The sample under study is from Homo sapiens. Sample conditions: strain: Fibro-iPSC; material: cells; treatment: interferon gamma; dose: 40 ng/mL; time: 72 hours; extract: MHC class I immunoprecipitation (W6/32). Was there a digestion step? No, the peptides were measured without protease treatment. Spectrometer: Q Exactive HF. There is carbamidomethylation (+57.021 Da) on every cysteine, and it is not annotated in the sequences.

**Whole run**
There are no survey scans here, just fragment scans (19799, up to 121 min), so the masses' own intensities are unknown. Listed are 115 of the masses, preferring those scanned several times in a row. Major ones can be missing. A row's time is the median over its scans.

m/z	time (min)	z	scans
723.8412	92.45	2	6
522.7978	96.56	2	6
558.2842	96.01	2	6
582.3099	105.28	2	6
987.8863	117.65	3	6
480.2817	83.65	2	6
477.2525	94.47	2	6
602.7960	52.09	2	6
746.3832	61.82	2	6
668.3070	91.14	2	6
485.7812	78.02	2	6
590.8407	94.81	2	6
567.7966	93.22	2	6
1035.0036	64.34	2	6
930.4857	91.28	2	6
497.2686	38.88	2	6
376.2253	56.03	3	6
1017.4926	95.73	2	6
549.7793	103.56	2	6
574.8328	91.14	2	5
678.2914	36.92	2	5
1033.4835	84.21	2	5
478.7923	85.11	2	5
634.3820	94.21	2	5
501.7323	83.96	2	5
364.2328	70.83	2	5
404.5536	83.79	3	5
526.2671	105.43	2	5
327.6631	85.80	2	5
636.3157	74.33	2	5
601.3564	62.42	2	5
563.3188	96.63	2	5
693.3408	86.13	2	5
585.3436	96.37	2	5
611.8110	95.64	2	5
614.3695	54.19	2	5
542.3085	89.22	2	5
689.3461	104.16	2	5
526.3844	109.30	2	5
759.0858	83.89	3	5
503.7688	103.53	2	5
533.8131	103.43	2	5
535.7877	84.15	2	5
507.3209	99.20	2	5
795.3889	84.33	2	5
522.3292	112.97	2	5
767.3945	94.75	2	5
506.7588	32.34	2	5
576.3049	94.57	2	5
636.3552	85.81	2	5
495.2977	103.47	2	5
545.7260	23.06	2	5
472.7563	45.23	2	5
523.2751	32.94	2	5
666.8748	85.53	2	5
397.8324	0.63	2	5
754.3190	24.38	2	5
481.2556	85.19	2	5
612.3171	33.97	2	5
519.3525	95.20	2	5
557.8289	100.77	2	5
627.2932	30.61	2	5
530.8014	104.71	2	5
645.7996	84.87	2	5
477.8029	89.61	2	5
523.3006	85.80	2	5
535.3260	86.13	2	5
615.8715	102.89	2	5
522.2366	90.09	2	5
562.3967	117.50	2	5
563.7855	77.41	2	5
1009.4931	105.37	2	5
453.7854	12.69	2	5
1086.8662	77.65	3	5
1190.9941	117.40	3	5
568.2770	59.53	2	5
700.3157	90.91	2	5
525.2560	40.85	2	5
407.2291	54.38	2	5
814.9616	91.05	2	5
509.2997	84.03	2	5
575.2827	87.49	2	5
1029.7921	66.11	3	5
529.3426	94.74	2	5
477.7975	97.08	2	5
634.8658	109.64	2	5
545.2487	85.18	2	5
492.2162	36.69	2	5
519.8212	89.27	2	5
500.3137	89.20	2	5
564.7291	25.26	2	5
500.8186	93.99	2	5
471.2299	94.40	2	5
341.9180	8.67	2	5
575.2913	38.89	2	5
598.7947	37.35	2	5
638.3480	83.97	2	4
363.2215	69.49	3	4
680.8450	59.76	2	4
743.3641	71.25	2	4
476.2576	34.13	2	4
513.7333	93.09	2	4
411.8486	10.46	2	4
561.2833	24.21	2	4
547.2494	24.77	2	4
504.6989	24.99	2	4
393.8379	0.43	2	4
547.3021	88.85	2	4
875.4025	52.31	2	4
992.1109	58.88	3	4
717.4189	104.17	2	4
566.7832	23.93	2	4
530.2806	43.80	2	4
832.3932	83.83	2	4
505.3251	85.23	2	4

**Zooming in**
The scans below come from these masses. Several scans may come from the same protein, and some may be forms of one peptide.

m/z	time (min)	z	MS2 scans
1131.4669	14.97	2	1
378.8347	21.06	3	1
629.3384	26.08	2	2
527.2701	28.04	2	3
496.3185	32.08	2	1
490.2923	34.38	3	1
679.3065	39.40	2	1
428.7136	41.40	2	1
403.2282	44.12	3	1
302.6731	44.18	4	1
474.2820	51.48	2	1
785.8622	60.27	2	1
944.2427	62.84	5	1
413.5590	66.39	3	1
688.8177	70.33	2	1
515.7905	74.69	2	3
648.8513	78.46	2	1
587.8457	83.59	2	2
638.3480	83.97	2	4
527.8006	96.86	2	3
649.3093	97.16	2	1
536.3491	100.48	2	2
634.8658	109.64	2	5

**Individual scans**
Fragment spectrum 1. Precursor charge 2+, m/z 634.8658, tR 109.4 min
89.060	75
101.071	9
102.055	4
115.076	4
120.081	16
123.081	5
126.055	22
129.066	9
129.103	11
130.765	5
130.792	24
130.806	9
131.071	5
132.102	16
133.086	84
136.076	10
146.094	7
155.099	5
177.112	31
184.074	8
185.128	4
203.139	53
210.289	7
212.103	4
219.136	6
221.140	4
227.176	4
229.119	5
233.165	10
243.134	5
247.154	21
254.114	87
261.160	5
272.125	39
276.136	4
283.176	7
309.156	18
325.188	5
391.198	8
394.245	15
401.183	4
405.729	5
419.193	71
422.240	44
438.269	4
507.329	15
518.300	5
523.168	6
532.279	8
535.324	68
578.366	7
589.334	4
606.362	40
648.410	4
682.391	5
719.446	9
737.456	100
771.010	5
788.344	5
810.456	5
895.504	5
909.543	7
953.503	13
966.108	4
Matched peaks:
101.071: immonium Q
120.081: immonium F
132.102: y1
185.128: y2-H2O
203.139: y2
254.114: b2-H2O
272.125: b2
309.156: internal PPN
325.188: internal PNL
391.198: a3
401.183: b3-H2O
419.193: b3
422.240: internal LPPN
438.269: internal PNLL
532.279: b4
535.324: internal PPNLL
606.362: internal PPNLLA
737.456: y7
953.503: b8
Rank 1: [+42.0106]-TQFLPPNLLAL [almost certain]
From: U1 small nuclear ribonucleoprotein 70 kDa (SNRNP70, P08621)

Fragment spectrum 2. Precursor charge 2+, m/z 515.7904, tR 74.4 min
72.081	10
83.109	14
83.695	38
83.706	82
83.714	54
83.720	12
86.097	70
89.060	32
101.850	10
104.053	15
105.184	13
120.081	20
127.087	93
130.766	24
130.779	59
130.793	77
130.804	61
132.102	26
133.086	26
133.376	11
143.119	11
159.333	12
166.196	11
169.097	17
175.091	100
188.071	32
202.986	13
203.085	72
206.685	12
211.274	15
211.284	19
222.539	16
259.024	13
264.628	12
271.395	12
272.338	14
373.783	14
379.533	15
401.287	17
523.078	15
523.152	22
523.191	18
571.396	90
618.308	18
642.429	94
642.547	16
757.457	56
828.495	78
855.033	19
Matched peaks:
86.097: immonium L/I
104.053: immonium M
132.102: y1
175.091: a2
203.085: b2
401.287: y3
571.396: y5
642.429: y6
757.457: y7
828.495: y8
Rank 1: AMADAGILRL [almost certain]
From: Leucine--tRNA ligase, cytoplasmic (LARS1, Q9P2J5)

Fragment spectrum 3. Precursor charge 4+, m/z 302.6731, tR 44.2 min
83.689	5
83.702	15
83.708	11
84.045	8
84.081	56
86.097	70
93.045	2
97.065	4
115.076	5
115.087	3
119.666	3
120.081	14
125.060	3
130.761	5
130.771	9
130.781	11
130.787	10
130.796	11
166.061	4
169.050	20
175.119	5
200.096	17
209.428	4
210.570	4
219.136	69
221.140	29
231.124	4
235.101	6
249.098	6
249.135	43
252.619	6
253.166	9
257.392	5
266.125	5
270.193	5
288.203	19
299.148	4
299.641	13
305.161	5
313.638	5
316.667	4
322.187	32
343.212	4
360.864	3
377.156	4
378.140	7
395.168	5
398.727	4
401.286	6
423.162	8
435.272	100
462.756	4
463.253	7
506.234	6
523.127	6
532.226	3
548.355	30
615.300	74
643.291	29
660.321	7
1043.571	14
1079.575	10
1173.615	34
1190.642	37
Matched peaks:
84.045: immonium E-H2O
84.081: immonium K-NH3
86.097: immonium L/I
120.081: immonium F
249.135: b2-NH3
305.161: y2-NH3
322.187: y2
343.212: y5++
377.156: internal HQE-H2O
395.168: internal HQE
398.727: y6-H2O++
435.272: y3
462.756: y7-H2O++
463.253: y7-NH3++
506.234: b4-NH3
532.226: internal HQEH
548.355: y4
643.291: b5-NH3
660.321: b5
1079.575: y8
Rank 1: KHQEHILRF [almost certain]
From: Transcription intermediary factor 1-beta (TRIM28, Q13263)

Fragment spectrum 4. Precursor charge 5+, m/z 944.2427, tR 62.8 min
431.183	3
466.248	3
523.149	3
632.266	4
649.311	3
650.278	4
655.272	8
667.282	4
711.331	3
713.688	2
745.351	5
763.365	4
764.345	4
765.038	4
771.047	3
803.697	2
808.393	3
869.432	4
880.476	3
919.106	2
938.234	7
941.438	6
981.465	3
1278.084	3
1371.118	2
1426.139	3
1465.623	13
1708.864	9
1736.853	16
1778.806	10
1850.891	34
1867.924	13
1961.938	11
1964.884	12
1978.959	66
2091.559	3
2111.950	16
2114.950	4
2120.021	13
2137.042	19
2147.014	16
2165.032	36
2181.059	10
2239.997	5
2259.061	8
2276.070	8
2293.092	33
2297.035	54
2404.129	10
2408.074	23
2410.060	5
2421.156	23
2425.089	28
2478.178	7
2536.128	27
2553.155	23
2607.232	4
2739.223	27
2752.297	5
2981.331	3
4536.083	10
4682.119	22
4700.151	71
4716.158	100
Matched peaks: -
Rank 1: no peptide assigned

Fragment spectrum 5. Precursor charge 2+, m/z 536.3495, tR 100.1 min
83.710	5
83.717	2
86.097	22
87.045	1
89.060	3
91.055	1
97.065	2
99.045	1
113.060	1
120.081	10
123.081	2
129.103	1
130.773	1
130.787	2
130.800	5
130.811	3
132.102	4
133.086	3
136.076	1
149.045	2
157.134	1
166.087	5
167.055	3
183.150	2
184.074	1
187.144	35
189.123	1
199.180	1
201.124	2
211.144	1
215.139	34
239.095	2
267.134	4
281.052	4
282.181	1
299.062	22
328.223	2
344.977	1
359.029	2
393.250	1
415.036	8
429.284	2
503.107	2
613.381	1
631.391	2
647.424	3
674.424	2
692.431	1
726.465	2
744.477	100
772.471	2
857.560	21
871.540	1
Matched peaks:
86.097: immonium L/I
120.081: immonium F
132.102: y1
183.150: internal LP-CO
187.144: a2
211.144: internal LP
215.139: b2
328.223: b3
429.284: y7++
613.381: internal PLRVF
647.424: y5
744.477: y6
857.560: y7
Rank 1: TLLPLRVFL [almost certain]
From: Transmembrane anterior posterior transformation protein 1 homolog (TAPT1, Q6NXT6)

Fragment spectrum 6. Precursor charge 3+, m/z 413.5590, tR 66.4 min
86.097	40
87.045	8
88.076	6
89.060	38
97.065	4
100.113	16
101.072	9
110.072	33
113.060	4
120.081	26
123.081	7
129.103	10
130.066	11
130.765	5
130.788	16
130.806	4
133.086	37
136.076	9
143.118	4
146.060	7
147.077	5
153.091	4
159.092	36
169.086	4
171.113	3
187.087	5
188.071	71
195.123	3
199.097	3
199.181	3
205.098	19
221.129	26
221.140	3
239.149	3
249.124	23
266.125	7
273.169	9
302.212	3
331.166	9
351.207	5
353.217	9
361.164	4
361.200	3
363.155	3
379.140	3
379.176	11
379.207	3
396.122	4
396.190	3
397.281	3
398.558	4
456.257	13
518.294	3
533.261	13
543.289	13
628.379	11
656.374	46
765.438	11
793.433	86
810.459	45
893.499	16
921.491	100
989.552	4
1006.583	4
Matched peaks:
86.097: immonium L/I
101.072: immonium Q
110.072: immonium H
159.092: immonium W
187.087: y1-H2O
205.098: y1
266.125: internal HQ
379.207: internal IHQ
456.257: b4
543.289: b5
628.379: a6
656.374: b6
765.438: a7
793.433: b7
893.499: a8
921.491: b8
Rank 1: RAIDSIHQLW [almost certain]
From: Histone-lysine N-methyltransferase, H3 lysine-79 specific (DOT1L, Q8TEK3)

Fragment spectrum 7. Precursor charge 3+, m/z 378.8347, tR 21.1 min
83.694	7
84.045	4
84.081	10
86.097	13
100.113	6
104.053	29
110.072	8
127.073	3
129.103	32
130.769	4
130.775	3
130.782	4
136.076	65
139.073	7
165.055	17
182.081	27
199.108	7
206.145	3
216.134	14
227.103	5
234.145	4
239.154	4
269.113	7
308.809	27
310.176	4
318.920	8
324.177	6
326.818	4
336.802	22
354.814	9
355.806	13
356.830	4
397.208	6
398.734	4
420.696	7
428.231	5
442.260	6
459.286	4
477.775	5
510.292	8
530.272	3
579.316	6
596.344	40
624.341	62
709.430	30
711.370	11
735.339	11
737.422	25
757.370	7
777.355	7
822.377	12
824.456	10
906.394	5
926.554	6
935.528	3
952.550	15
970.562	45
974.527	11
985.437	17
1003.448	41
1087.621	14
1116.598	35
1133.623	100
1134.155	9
Matched peaks:
84.045: immonium E-H2O
84.081: immonium K-NH3
104.053: immonium M
110.072: immonium H
136.076: immonium Y
182.081: y1
269.113: y2
735.339: internal PEKNEH
777.355: y6
906.394: y7
985.437: y8-H2O
1003.448: y8
Rank 1: MPEKNEHSY [highly likely]
From: Small ribosomal subunit protein mS39 (PTCD3, Q96EY7)

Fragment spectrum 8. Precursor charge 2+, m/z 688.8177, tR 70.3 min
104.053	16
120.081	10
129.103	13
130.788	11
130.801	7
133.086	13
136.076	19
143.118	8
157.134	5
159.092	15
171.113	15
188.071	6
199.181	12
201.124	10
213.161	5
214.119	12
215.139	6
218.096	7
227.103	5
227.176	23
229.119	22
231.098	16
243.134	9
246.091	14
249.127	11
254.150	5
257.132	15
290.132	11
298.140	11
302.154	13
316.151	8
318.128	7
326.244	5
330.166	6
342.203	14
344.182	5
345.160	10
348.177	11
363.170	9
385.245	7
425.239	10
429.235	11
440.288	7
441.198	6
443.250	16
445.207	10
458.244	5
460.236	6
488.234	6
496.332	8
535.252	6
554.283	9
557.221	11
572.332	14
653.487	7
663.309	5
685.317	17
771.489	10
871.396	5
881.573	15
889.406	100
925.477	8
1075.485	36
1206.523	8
Matched peaks:
104.053: immonium M
143.118: a2
159.092: immonium W
171.113: b2
302.154: b3
445.207: y7++
460.236: a4
488.234: b4
535.252: y4
557.221: internal PEQSD
663.309: y5
685.317: internal PEQSDK
871.396: y7-H2O
889.406: y7
1075.485: y8
1206.523: y9
Rank 1: VAMWPEQSDKW [almost certain]
From: Leucine--tRNA ligase, cytoplasmic (LARS1, Q9P2J5)

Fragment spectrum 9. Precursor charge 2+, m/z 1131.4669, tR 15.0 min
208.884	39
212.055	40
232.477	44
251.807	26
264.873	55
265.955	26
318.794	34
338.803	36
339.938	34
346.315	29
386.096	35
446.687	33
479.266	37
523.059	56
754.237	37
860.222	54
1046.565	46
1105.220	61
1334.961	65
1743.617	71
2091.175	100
Matched peaks: -
Rank 1: none found

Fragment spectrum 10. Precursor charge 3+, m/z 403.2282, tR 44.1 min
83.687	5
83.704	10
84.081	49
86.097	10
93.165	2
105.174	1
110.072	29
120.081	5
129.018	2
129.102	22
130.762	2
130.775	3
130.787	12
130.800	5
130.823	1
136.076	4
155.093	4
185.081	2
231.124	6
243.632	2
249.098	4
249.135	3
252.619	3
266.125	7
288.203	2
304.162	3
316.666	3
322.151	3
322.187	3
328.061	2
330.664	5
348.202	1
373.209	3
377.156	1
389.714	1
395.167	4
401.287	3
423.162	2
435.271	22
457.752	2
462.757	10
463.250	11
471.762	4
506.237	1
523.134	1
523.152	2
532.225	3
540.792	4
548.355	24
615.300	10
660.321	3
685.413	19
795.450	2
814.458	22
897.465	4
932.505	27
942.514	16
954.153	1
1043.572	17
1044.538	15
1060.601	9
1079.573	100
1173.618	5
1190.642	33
Same neutral mass as scan 3, in a different charge state and at about the same time. Shared peaks include that scan's b5, y2, y3, y4 and y8.
Matched peaks:
84.081: immonium K-NH3
86.097: immonium L/I
110.072: immonium H
120.081: immonium F
249.135: b2-NH3
266.125: internal HQ
322.151: b5-NH3++
322.187: y2
330.664: b5++
377.156: internal HQE-H2O
395.167: internal HQE
435.271: y3
462.757: y7-H2O++
463.250: y7-NH3++
471.762: y7++
506.237: b4-NH3
532.225: internal HQEH
548.355: y4
660.321: b5
685.413: y5
814.458: y6
942.514: y7
1079.573: y8
Rank 1: KHQEHILRF [almost certain]
From: Transcription intermediary factor 1-beta (TRIM28, Q13263)

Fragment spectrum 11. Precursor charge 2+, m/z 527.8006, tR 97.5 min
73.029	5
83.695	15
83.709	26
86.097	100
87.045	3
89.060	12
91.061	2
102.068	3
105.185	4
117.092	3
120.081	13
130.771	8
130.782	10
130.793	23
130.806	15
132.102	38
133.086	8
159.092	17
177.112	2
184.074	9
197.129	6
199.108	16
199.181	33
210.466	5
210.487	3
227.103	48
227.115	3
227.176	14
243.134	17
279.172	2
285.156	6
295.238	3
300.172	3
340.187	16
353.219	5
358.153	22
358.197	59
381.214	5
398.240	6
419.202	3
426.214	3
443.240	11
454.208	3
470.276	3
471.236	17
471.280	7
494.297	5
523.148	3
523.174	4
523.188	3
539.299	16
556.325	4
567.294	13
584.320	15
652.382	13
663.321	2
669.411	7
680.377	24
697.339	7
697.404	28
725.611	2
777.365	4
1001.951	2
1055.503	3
Matched peaks:
86.097: immonium L/I
132.102: y1
159.092: immonium W
199.108: internal PE-CO
199.181: a2
227.103: internal PE
227.176: b2
243.134: y2-H2O
285.156: internal GNL
300.172: internal LW
340.187: y3-H2O
358.153: internal WGN
358.197: y3
470.276: b4
471.236: internal LWGN
471.280: y4
556.325: a5
567.294: b5-NH3
584.320: b5
669.411: a6
680.377: b6-NH3
697.404: b6
Rank 1: LLWGNLPEI [almost certain]
From: Protein FAM72A (FAM72A, Q5TYM5) (or a close relative)

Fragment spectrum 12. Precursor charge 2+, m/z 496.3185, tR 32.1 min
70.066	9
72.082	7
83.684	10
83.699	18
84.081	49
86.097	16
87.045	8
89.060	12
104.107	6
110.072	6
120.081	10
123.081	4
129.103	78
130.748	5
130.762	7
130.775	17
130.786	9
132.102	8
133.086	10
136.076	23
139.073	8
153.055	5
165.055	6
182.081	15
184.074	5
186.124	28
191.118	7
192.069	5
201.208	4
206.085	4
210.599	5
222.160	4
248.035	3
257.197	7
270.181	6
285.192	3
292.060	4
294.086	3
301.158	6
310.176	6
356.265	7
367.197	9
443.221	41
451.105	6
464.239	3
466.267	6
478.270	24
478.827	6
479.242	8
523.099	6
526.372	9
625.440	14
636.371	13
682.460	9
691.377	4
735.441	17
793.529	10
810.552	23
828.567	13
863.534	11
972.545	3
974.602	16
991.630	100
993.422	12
Matched peaks:
72.082: immonium V
84.081: immonium K-NH3
86.097: immonium L/I
136.076: immonium Y
182.081: y1
257.197: b2
270.181: internal VGI
285.192: internal KVG
310.176: y2
356.265: b3
367.197: y3
466.267: y4
526.372: b5
625.440: b6
636.371: y6
682.460: b7
735.441: y7
793.529: b8-NH3
810.552: b8
863.534: y8
991.630: precursor
Rank 1: KKVGIVGKY [almost certain]
From: Large ribosomal subunit protein eL43 (RPL37A, P61513)

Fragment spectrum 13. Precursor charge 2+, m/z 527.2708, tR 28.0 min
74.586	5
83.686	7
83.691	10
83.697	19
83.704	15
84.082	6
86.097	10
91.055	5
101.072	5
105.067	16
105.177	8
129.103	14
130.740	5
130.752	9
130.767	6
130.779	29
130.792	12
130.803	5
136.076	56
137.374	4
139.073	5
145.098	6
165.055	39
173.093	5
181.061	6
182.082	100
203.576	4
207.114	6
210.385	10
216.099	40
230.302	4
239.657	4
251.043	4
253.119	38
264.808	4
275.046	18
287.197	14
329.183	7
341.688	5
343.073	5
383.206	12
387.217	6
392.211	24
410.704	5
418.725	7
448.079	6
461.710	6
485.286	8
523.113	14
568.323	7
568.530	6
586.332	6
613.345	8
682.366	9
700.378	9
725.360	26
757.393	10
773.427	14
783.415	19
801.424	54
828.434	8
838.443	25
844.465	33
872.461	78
Matched peaks:
86.097: immonium L/I
101.072: immonium Q
136.076: immonium Y
145.098: internal TA-CO
173.093: internal TA
182.082: y1
216.099: b2
253.119: y2
329.183: b3
341.688: b6-H2O++
392.211: b7-H2O++
485.286: b4
613.345: b5
682.366: b6-H2O
700.378: b6
725.360: y6
773.427: a7
783.415: b7-H2O
801.424: b7
838.443: y7
844.465: a8
872.461: b8
Rank 1: SQIRQSTAY [almost certain]
From: Arf-GAP with SH3 domain, ANK repeat and PH domain-containing protein 2 (ASAP2, O43150)

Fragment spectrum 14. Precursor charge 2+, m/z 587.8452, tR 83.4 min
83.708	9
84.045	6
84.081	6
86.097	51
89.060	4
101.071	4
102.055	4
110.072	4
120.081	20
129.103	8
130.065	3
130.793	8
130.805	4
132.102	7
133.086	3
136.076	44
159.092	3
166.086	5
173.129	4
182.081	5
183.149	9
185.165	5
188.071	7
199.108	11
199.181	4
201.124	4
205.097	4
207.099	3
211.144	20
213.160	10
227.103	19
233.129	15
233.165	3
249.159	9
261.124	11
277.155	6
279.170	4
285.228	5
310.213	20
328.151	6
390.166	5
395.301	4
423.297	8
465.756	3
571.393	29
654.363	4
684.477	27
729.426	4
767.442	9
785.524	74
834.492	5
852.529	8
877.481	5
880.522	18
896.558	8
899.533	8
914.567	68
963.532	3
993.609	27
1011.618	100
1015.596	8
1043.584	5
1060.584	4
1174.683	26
Matched peaks:
84.045: immonium E-H2O
86.097: immonium L/I
102.055: immonium E
132.102: y1
136.076: immonium Y
199.108: internal PE-CO
227.103: internal PE
233.129: a2
261.124: b2
328.151: internal PET
390.166: b3
465.756: b8++
571.393: y5
684.477: y6
785.524: y7
896.558: y8-H2O
914.567: y8
993.609: y9-H2O
1011.618: y9
1015.596: a9
1043.584: b9
1174.683: precursor
Rank 1: YPETLGRLLI [almost certain]
From: SEC14-like protein 1 (SEC14L1, Q92503) (or a close relative)

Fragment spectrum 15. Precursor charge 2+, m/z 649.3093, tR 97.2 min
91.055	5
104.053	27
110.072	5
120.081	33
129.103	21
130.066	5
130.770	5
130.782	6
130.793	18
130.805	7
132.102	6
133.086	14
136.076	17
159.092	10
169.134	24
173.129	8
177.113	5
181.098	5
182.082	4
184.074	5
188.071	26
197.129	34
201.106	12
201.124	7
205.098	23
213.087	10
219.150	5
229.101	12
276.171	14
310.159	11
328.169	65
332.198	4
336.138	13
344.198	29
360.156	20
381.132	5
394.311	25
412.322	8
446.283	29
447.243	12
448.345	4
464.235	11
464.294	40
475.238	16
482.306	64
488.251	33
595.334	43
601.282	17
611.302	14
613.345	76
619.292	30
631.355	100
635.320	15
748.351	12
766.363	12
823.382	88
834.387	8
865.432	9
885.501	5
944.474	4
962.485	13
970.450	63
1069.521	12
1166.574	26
Matched peaks:
104.053: immonium M
120.081: immonium F
159.092: immonium W
201.106: a2
205.098: y1
229.101: b2
310.159: b3-H2O
328.169: b3
336.138: y2
344.198: internal PVF
360.156: internal FPD
447.243: a4
464.235: y3
475.238: b4
488.251: internal PDFK
611.302: y4
619.292: internal PDFKM
823.382: y6
834.387: b7
944.474: b8-H2O
962.485: b8
970.450: y7
1069.521: y8
1166.574: y9
Rank 1: MPVFPDFKMW [almost certain]
From: RNA polymerase II-associated factor 1 homolog (PAF1, Q8N7H5)

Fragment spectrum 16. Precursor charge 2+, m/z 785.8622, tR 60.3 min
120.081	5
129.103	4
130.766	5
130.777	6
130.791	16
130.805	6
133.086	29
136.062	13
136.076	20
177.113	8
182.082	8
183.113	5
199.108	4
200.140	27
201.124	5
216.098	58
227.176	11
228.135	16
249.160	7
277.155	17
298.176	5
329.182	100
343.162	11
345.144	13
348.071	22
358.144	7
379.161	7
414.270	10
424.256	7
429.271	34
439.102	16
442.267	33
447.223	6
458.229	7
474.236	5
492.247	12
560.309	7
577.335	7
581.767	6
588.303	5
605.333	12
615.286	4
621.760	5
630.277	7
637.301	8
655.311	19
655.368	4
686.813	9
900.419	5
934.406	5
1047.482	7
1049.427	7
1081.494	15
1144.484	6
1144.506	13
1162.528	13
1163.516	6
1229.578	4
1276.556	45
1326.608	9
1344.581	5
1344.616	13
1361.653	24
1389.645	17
Matched peaks:
120.081: immonium F
136.076: immonium Y
182.082: y1
200.140: a2
228.135: b2
277.155: y2-H2O
343.162: b3
630.277: b10-NH3++
686.813: b11-NH3++
1047.482: b8
1081.494: y8
1144.506: b9-NH3
1276.556: b10
1361.653: a11
1389.645: b11
Rank 1: NLDFHEKYNDLY [almost certain]
From: Prolyl 3-hydroxylase OGFOD1 (OGFOD1, Q8N543)

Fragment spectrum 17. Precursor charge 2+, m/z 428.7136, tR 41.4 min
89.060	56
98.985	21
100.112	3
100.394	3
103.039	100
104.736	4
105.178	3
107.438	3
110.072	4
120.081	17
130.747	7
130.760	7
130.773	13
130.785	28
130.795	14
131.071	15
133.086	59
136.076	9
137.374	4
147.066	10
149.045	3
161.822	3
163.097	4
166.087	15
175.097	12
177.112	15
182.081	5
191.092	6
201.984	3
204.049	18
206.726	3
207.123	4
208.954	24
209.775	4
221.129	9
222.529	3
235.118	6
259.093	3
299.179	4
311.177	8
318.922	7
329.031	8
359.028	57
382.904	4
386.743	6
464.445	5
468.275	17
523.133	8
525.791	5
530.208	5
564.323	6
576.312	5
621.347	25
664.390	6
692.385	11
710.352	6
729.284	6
Matched peaks: -
Rank 1: no reliable match

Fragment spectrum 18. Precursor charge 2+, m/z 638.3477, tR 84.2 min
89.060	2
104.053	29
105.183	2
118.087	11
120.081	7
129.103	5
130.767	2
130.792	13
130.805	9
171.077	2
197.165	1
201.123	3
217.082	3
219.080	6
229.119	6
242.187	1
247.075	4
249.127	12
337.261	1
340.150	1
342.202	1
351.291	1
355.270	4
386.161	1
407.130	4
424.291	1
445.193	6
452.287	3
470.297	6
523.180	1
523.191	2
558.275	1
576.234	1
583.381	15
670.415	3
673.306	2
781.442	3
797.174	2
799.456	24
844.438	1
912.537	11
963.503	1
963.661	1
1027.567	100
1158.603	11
Matched peaks:
104.053: immonium M
118.087: y1
201.123: internal IS
217.082: internal SE
219.080: internal DM-CO
229.119: internal LD
242.187: b2
247.075: internal DM
249.127: y2
337.261: b3-H2O
342.202: internal LLD
355.270: b3
445.193: internal DISE
452.287: b4-H2O
470.297: b4
583.381: b5
670.415: b6
781.442: b7-H2O
799.456: b7
912.537: b8
1027.567: b9
1158.603: b10
Rank 1: KLLDISELDMV [almost certain]
From: Negative elongation factor A (NELFA, Q9H3P2)

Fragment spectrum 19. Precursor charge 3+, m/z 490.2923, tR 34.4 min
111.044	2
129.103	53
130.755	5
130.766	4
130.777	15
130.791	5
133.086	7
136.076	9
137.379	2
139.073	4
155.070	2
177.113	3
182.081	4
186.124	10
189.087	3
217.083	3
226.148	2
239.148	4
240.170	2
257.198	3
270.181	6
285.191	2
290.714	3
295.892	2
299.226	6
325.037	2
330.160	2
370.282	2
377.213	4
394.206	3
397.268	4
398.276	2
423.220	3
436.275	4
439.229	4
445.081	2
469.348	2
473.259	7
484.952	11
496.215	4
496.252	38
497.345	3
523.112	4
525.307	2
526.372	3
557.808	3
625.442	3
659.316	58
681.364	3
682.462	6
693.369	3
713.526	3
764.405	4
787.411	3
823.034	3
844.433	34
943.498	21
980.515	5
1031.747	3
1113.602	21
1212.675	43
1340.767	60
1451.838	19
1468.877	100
Against scan 12, the neutral mass is about 477.23 Da heavier. The peaks in common include that scan's b2, b5, b6, b7 and y1. Shifted by that mass: that scan's y2 to 787.411 (y6 here), y3 to 844.433 (y7 here), y4 to 943.498 (y8 here), y6 to 1113.602 (y10 here), y7 to 1212.675 (y11 here).
Matched peaks:
129.103: b2++
136.076: immonium Y
182.081: y1
186.124: internal GK
240.170: b2-NH3
257.198: b2
270.181: internal VGI
285.191: internal KVG
330.160: y5++
394.206: y6++
397.268: b8-NH3++
398.276: internal KVGI
439.229: y3
496.252: y4
526.372: b5
625.442: b6
659.316: y5
682.462: b7
787.411: y6
844.433: y7
943.498: y8
1113.602: y10
1212.675: y11
1340.767: y12
Rank 1: KKVGIVGKYGTRY [almost certain]
From: Large ribosomal subunit protein eL43 (RPL37A, P61513)

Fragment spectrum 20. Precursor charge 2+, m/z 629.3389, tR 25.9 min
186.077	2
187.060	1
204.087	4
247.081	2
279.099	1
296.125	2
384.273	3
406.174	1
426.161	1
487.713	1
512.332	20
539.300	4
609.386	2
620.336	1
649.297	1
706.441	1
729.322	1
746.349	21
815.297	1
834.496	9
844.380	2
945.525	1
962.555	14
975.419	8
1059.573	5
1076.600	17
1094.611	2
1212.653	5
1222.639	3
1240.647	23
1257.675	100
Matched peaks:
279.099: y2-NH3
296.125: y2
384.273: b3
406.174: y3-H2O
512.332: b4
609.386: b5
620.336: precursor-H2O++
649.297: y5
706.441: b6
729.322: y6-NH3
746.349: y6
834.496: b7
945.525: b8-NH3
962.555: b8
1059.573: b9-NH3
1076.600: b9
1257.675: precursor
Rank 1: RKVQPPQQNY [almost certain]
From: MAP3K12-binding inhibitory protein 1 (MBIP, Q9NS73)

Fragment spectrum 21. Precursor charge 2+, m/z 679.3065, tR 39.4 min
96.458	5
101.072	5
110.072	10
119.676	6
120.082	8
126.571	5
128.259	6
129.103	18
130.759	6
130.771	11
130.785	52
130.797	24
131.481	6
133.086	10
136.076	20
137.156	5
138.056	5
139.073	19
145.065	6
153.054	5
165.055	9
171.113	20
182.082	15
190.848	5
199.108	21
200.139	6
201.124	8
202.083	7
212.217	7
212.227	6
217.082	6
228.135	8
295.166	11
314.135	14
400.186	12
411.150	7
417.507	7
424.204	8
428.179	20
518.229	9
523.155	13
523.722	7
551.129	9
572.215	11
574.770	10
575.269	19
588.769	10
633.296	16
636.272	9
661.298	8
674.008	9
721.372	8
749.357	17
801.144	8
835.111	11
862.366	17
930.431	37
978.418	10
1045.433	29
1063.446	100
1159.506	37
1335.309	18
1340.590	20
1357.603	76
Matched peaks:
110.072: immonium H
136.076: immonium Y
171.113: a2
182.082: y1
199.108: b2
200.139: internal NL-CO
202.083: internal SN
217.082: internal TD
228.135: internal NL
295.166: y2
314.135: b3
400.186: a4
411.150: b4-NH3
428.179: b4
588.769: b11++
633.296: y5
636.272: internal PEAHSN
862.366: b8
930.431: y8
1045.433: b10-H2O
1063.446: b10
1159.506: y10
1357.603: precursor
Rank 1: PTDNPEAHSNLY [almost certain]
From: Mitogen-activated protein kinase kinase kinase kinase 2 (MAP4K2, Q12851)

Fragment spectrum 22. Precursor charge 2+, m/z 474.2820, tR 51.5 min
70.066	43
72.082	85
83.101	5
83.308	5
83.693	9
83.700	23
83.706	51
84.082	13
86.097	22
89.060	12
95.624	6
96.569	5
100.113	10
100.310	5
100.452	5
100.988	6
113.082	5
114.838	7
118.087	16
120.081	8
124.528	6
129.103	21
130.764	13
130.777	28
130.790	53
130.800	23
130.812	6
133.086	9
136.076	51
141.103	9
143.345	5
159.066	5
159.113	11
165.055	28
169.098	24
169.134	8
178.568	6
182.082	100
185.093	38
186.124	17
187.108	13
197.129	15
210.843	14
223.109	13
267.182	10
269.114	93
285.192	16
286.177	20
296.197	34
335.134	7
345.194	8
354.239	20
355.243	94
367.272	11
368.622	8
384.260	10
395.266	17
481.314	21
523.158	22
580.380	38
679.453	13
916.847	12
Matched peaks:
70.066: immonium P
72.082: immonium V
84.082: immonium K-NH3
136.076: immonium Y
169.098: b2-NH3
182.082: y1
186.124: b2
267.182: b3-H2O
269.114: y2
285.192: b3
286.177: internal VVS
296.197: internal VPV
395.266: internal VPVV
481.314: b5
580.380: b6
679.453: b7
Rank 1: GKVPVVVSY [almost certain]
From: Malignant fibrous histiocytoma-amplified sequence 1 (MFHAS1, Q9Y4C4)

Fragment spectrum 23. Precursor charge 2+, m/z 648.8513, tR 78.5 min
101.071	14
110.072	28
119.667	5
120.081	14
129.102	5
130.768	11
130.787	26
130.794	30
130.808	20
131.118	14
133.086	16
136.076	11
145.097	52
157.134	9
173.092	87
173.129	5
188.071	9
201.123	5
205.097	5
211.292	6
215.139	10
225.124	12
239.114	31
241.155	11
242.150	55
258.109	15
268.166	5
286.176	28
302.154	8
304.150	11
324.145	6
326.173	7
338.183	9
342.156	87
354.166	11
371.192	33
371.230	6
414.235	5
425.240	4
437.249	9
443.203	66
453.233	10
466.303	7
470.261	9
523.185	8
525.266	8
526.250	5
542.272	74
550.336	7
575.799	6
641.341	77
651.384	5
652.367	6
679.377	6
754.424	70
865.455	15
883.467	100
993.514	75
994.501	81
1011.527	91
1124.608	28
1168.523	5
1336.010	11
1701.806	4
Matched peaks:
101.071: immonium Q
110.072: immonium H
145.097: a2
173.092: b2
173.129: internal VT-CO
201.123: internal VT
205.097: y1
239.114: internal TH
242.150: internal IQ
258.109: internal QE
268.166: b3-H2O
286.176: b3
324.145: y2-H2O
338.183: internal VTH
342.156: y2
371.192: internal IQE
414.235: b4
437.249: internal VVTH
443.203: y3
470.261: internal QEIV
525.266: b5-H2O
526.250: b5-NH3
542.272: y4
641.341: y5
754.424: y6
865.455: y7-H2O
883.467: y7
993.514: y8-H2O
994.501: y8-NH3
1011.527: y8
1124.608: y9
Rank 1: TAIQEIVVTHW [almost certain]
From: Endoribonuclease LACTB2 (LACTB2, Q53H82)

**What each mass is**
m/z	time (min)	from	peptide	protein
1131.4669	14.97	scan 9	unassigned	-
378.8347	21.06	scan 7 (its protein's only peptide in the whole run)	MPEKNEHSY	PTCD3 (rests on one peptide)
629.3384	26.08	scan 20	RKVQPPQQNY	MBIP
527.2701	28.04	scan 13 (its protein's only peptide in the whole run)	SQIRQSTAY	ASAP2 (rests on one peptide)
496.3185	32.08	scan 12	KKVGIVGKY	RPL37A
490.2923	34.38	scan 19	KKVGIVGKYGTRY	RPL37A
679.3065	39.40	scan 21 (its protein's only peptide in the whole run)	PTDNPEAHSNLY	MAP4K2 (rests on one peptide)
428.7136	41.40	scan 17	unassigned	-
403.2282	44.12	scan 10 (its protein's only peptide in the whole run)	KHQEHILRF	TRIM28 (rests on one peptide)
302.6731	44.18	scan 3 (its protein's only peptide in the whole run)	KHQEHILRF	TRIM28 (rests on one peptide)
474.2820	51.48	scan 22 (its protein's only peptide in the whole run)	GKVPVVVSY	MFHAS1 (rests on one peptide)
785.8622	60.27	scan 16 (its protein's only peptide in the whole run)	NLDFHEKYNDLY	OGFOD1 (rests on one peptide)
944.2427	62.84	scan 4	unassigned	-
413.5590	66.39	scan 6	RAIDSIHQLW	DOT1L
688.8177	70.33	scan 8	VAMWPEQSDKW	LARS1
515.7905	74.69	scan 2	AMADAGILRL	LARS1
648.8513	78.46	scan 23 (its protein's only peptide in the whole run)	TAIQEIVVTHW	LACTB2 (rests on one peptide)
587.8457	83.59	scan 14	YPETLGRLLI	SEC14L1 (or a close relative)
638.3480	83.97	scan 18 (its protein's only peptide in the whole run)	KLLDISELDMV	NELFA (rests on one peptide)
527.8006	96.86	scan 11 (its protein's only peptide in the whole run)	LLWGNLPEI	FAM72A (or a close relative) (rests on one peptide)
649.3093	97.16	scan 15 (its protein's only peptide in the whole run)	MPVFPDFKMW	PAF1 (rests on one peptide)
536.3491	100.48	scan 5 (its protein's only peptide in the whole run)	TLLPLRVFL	TAPT1 (rests on one peptide)
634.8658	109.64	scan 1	[+42.0106]-TQFLPPNLLAL	SNRNP70

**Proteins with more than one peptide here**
- Scans 2 and 8: 2 peptides of Leucine--tRNA ligase, cytoplasmic (LARS1, Q9P2J5). These scans cover residues 690-700 and 758-767 of its 1176 residues.
- Scans 12 and 19: 2 peptides of Large ribosomal subunit protein eL43 (RPL37A, P61513). These scans cover residues 6-18 of its 92 residues.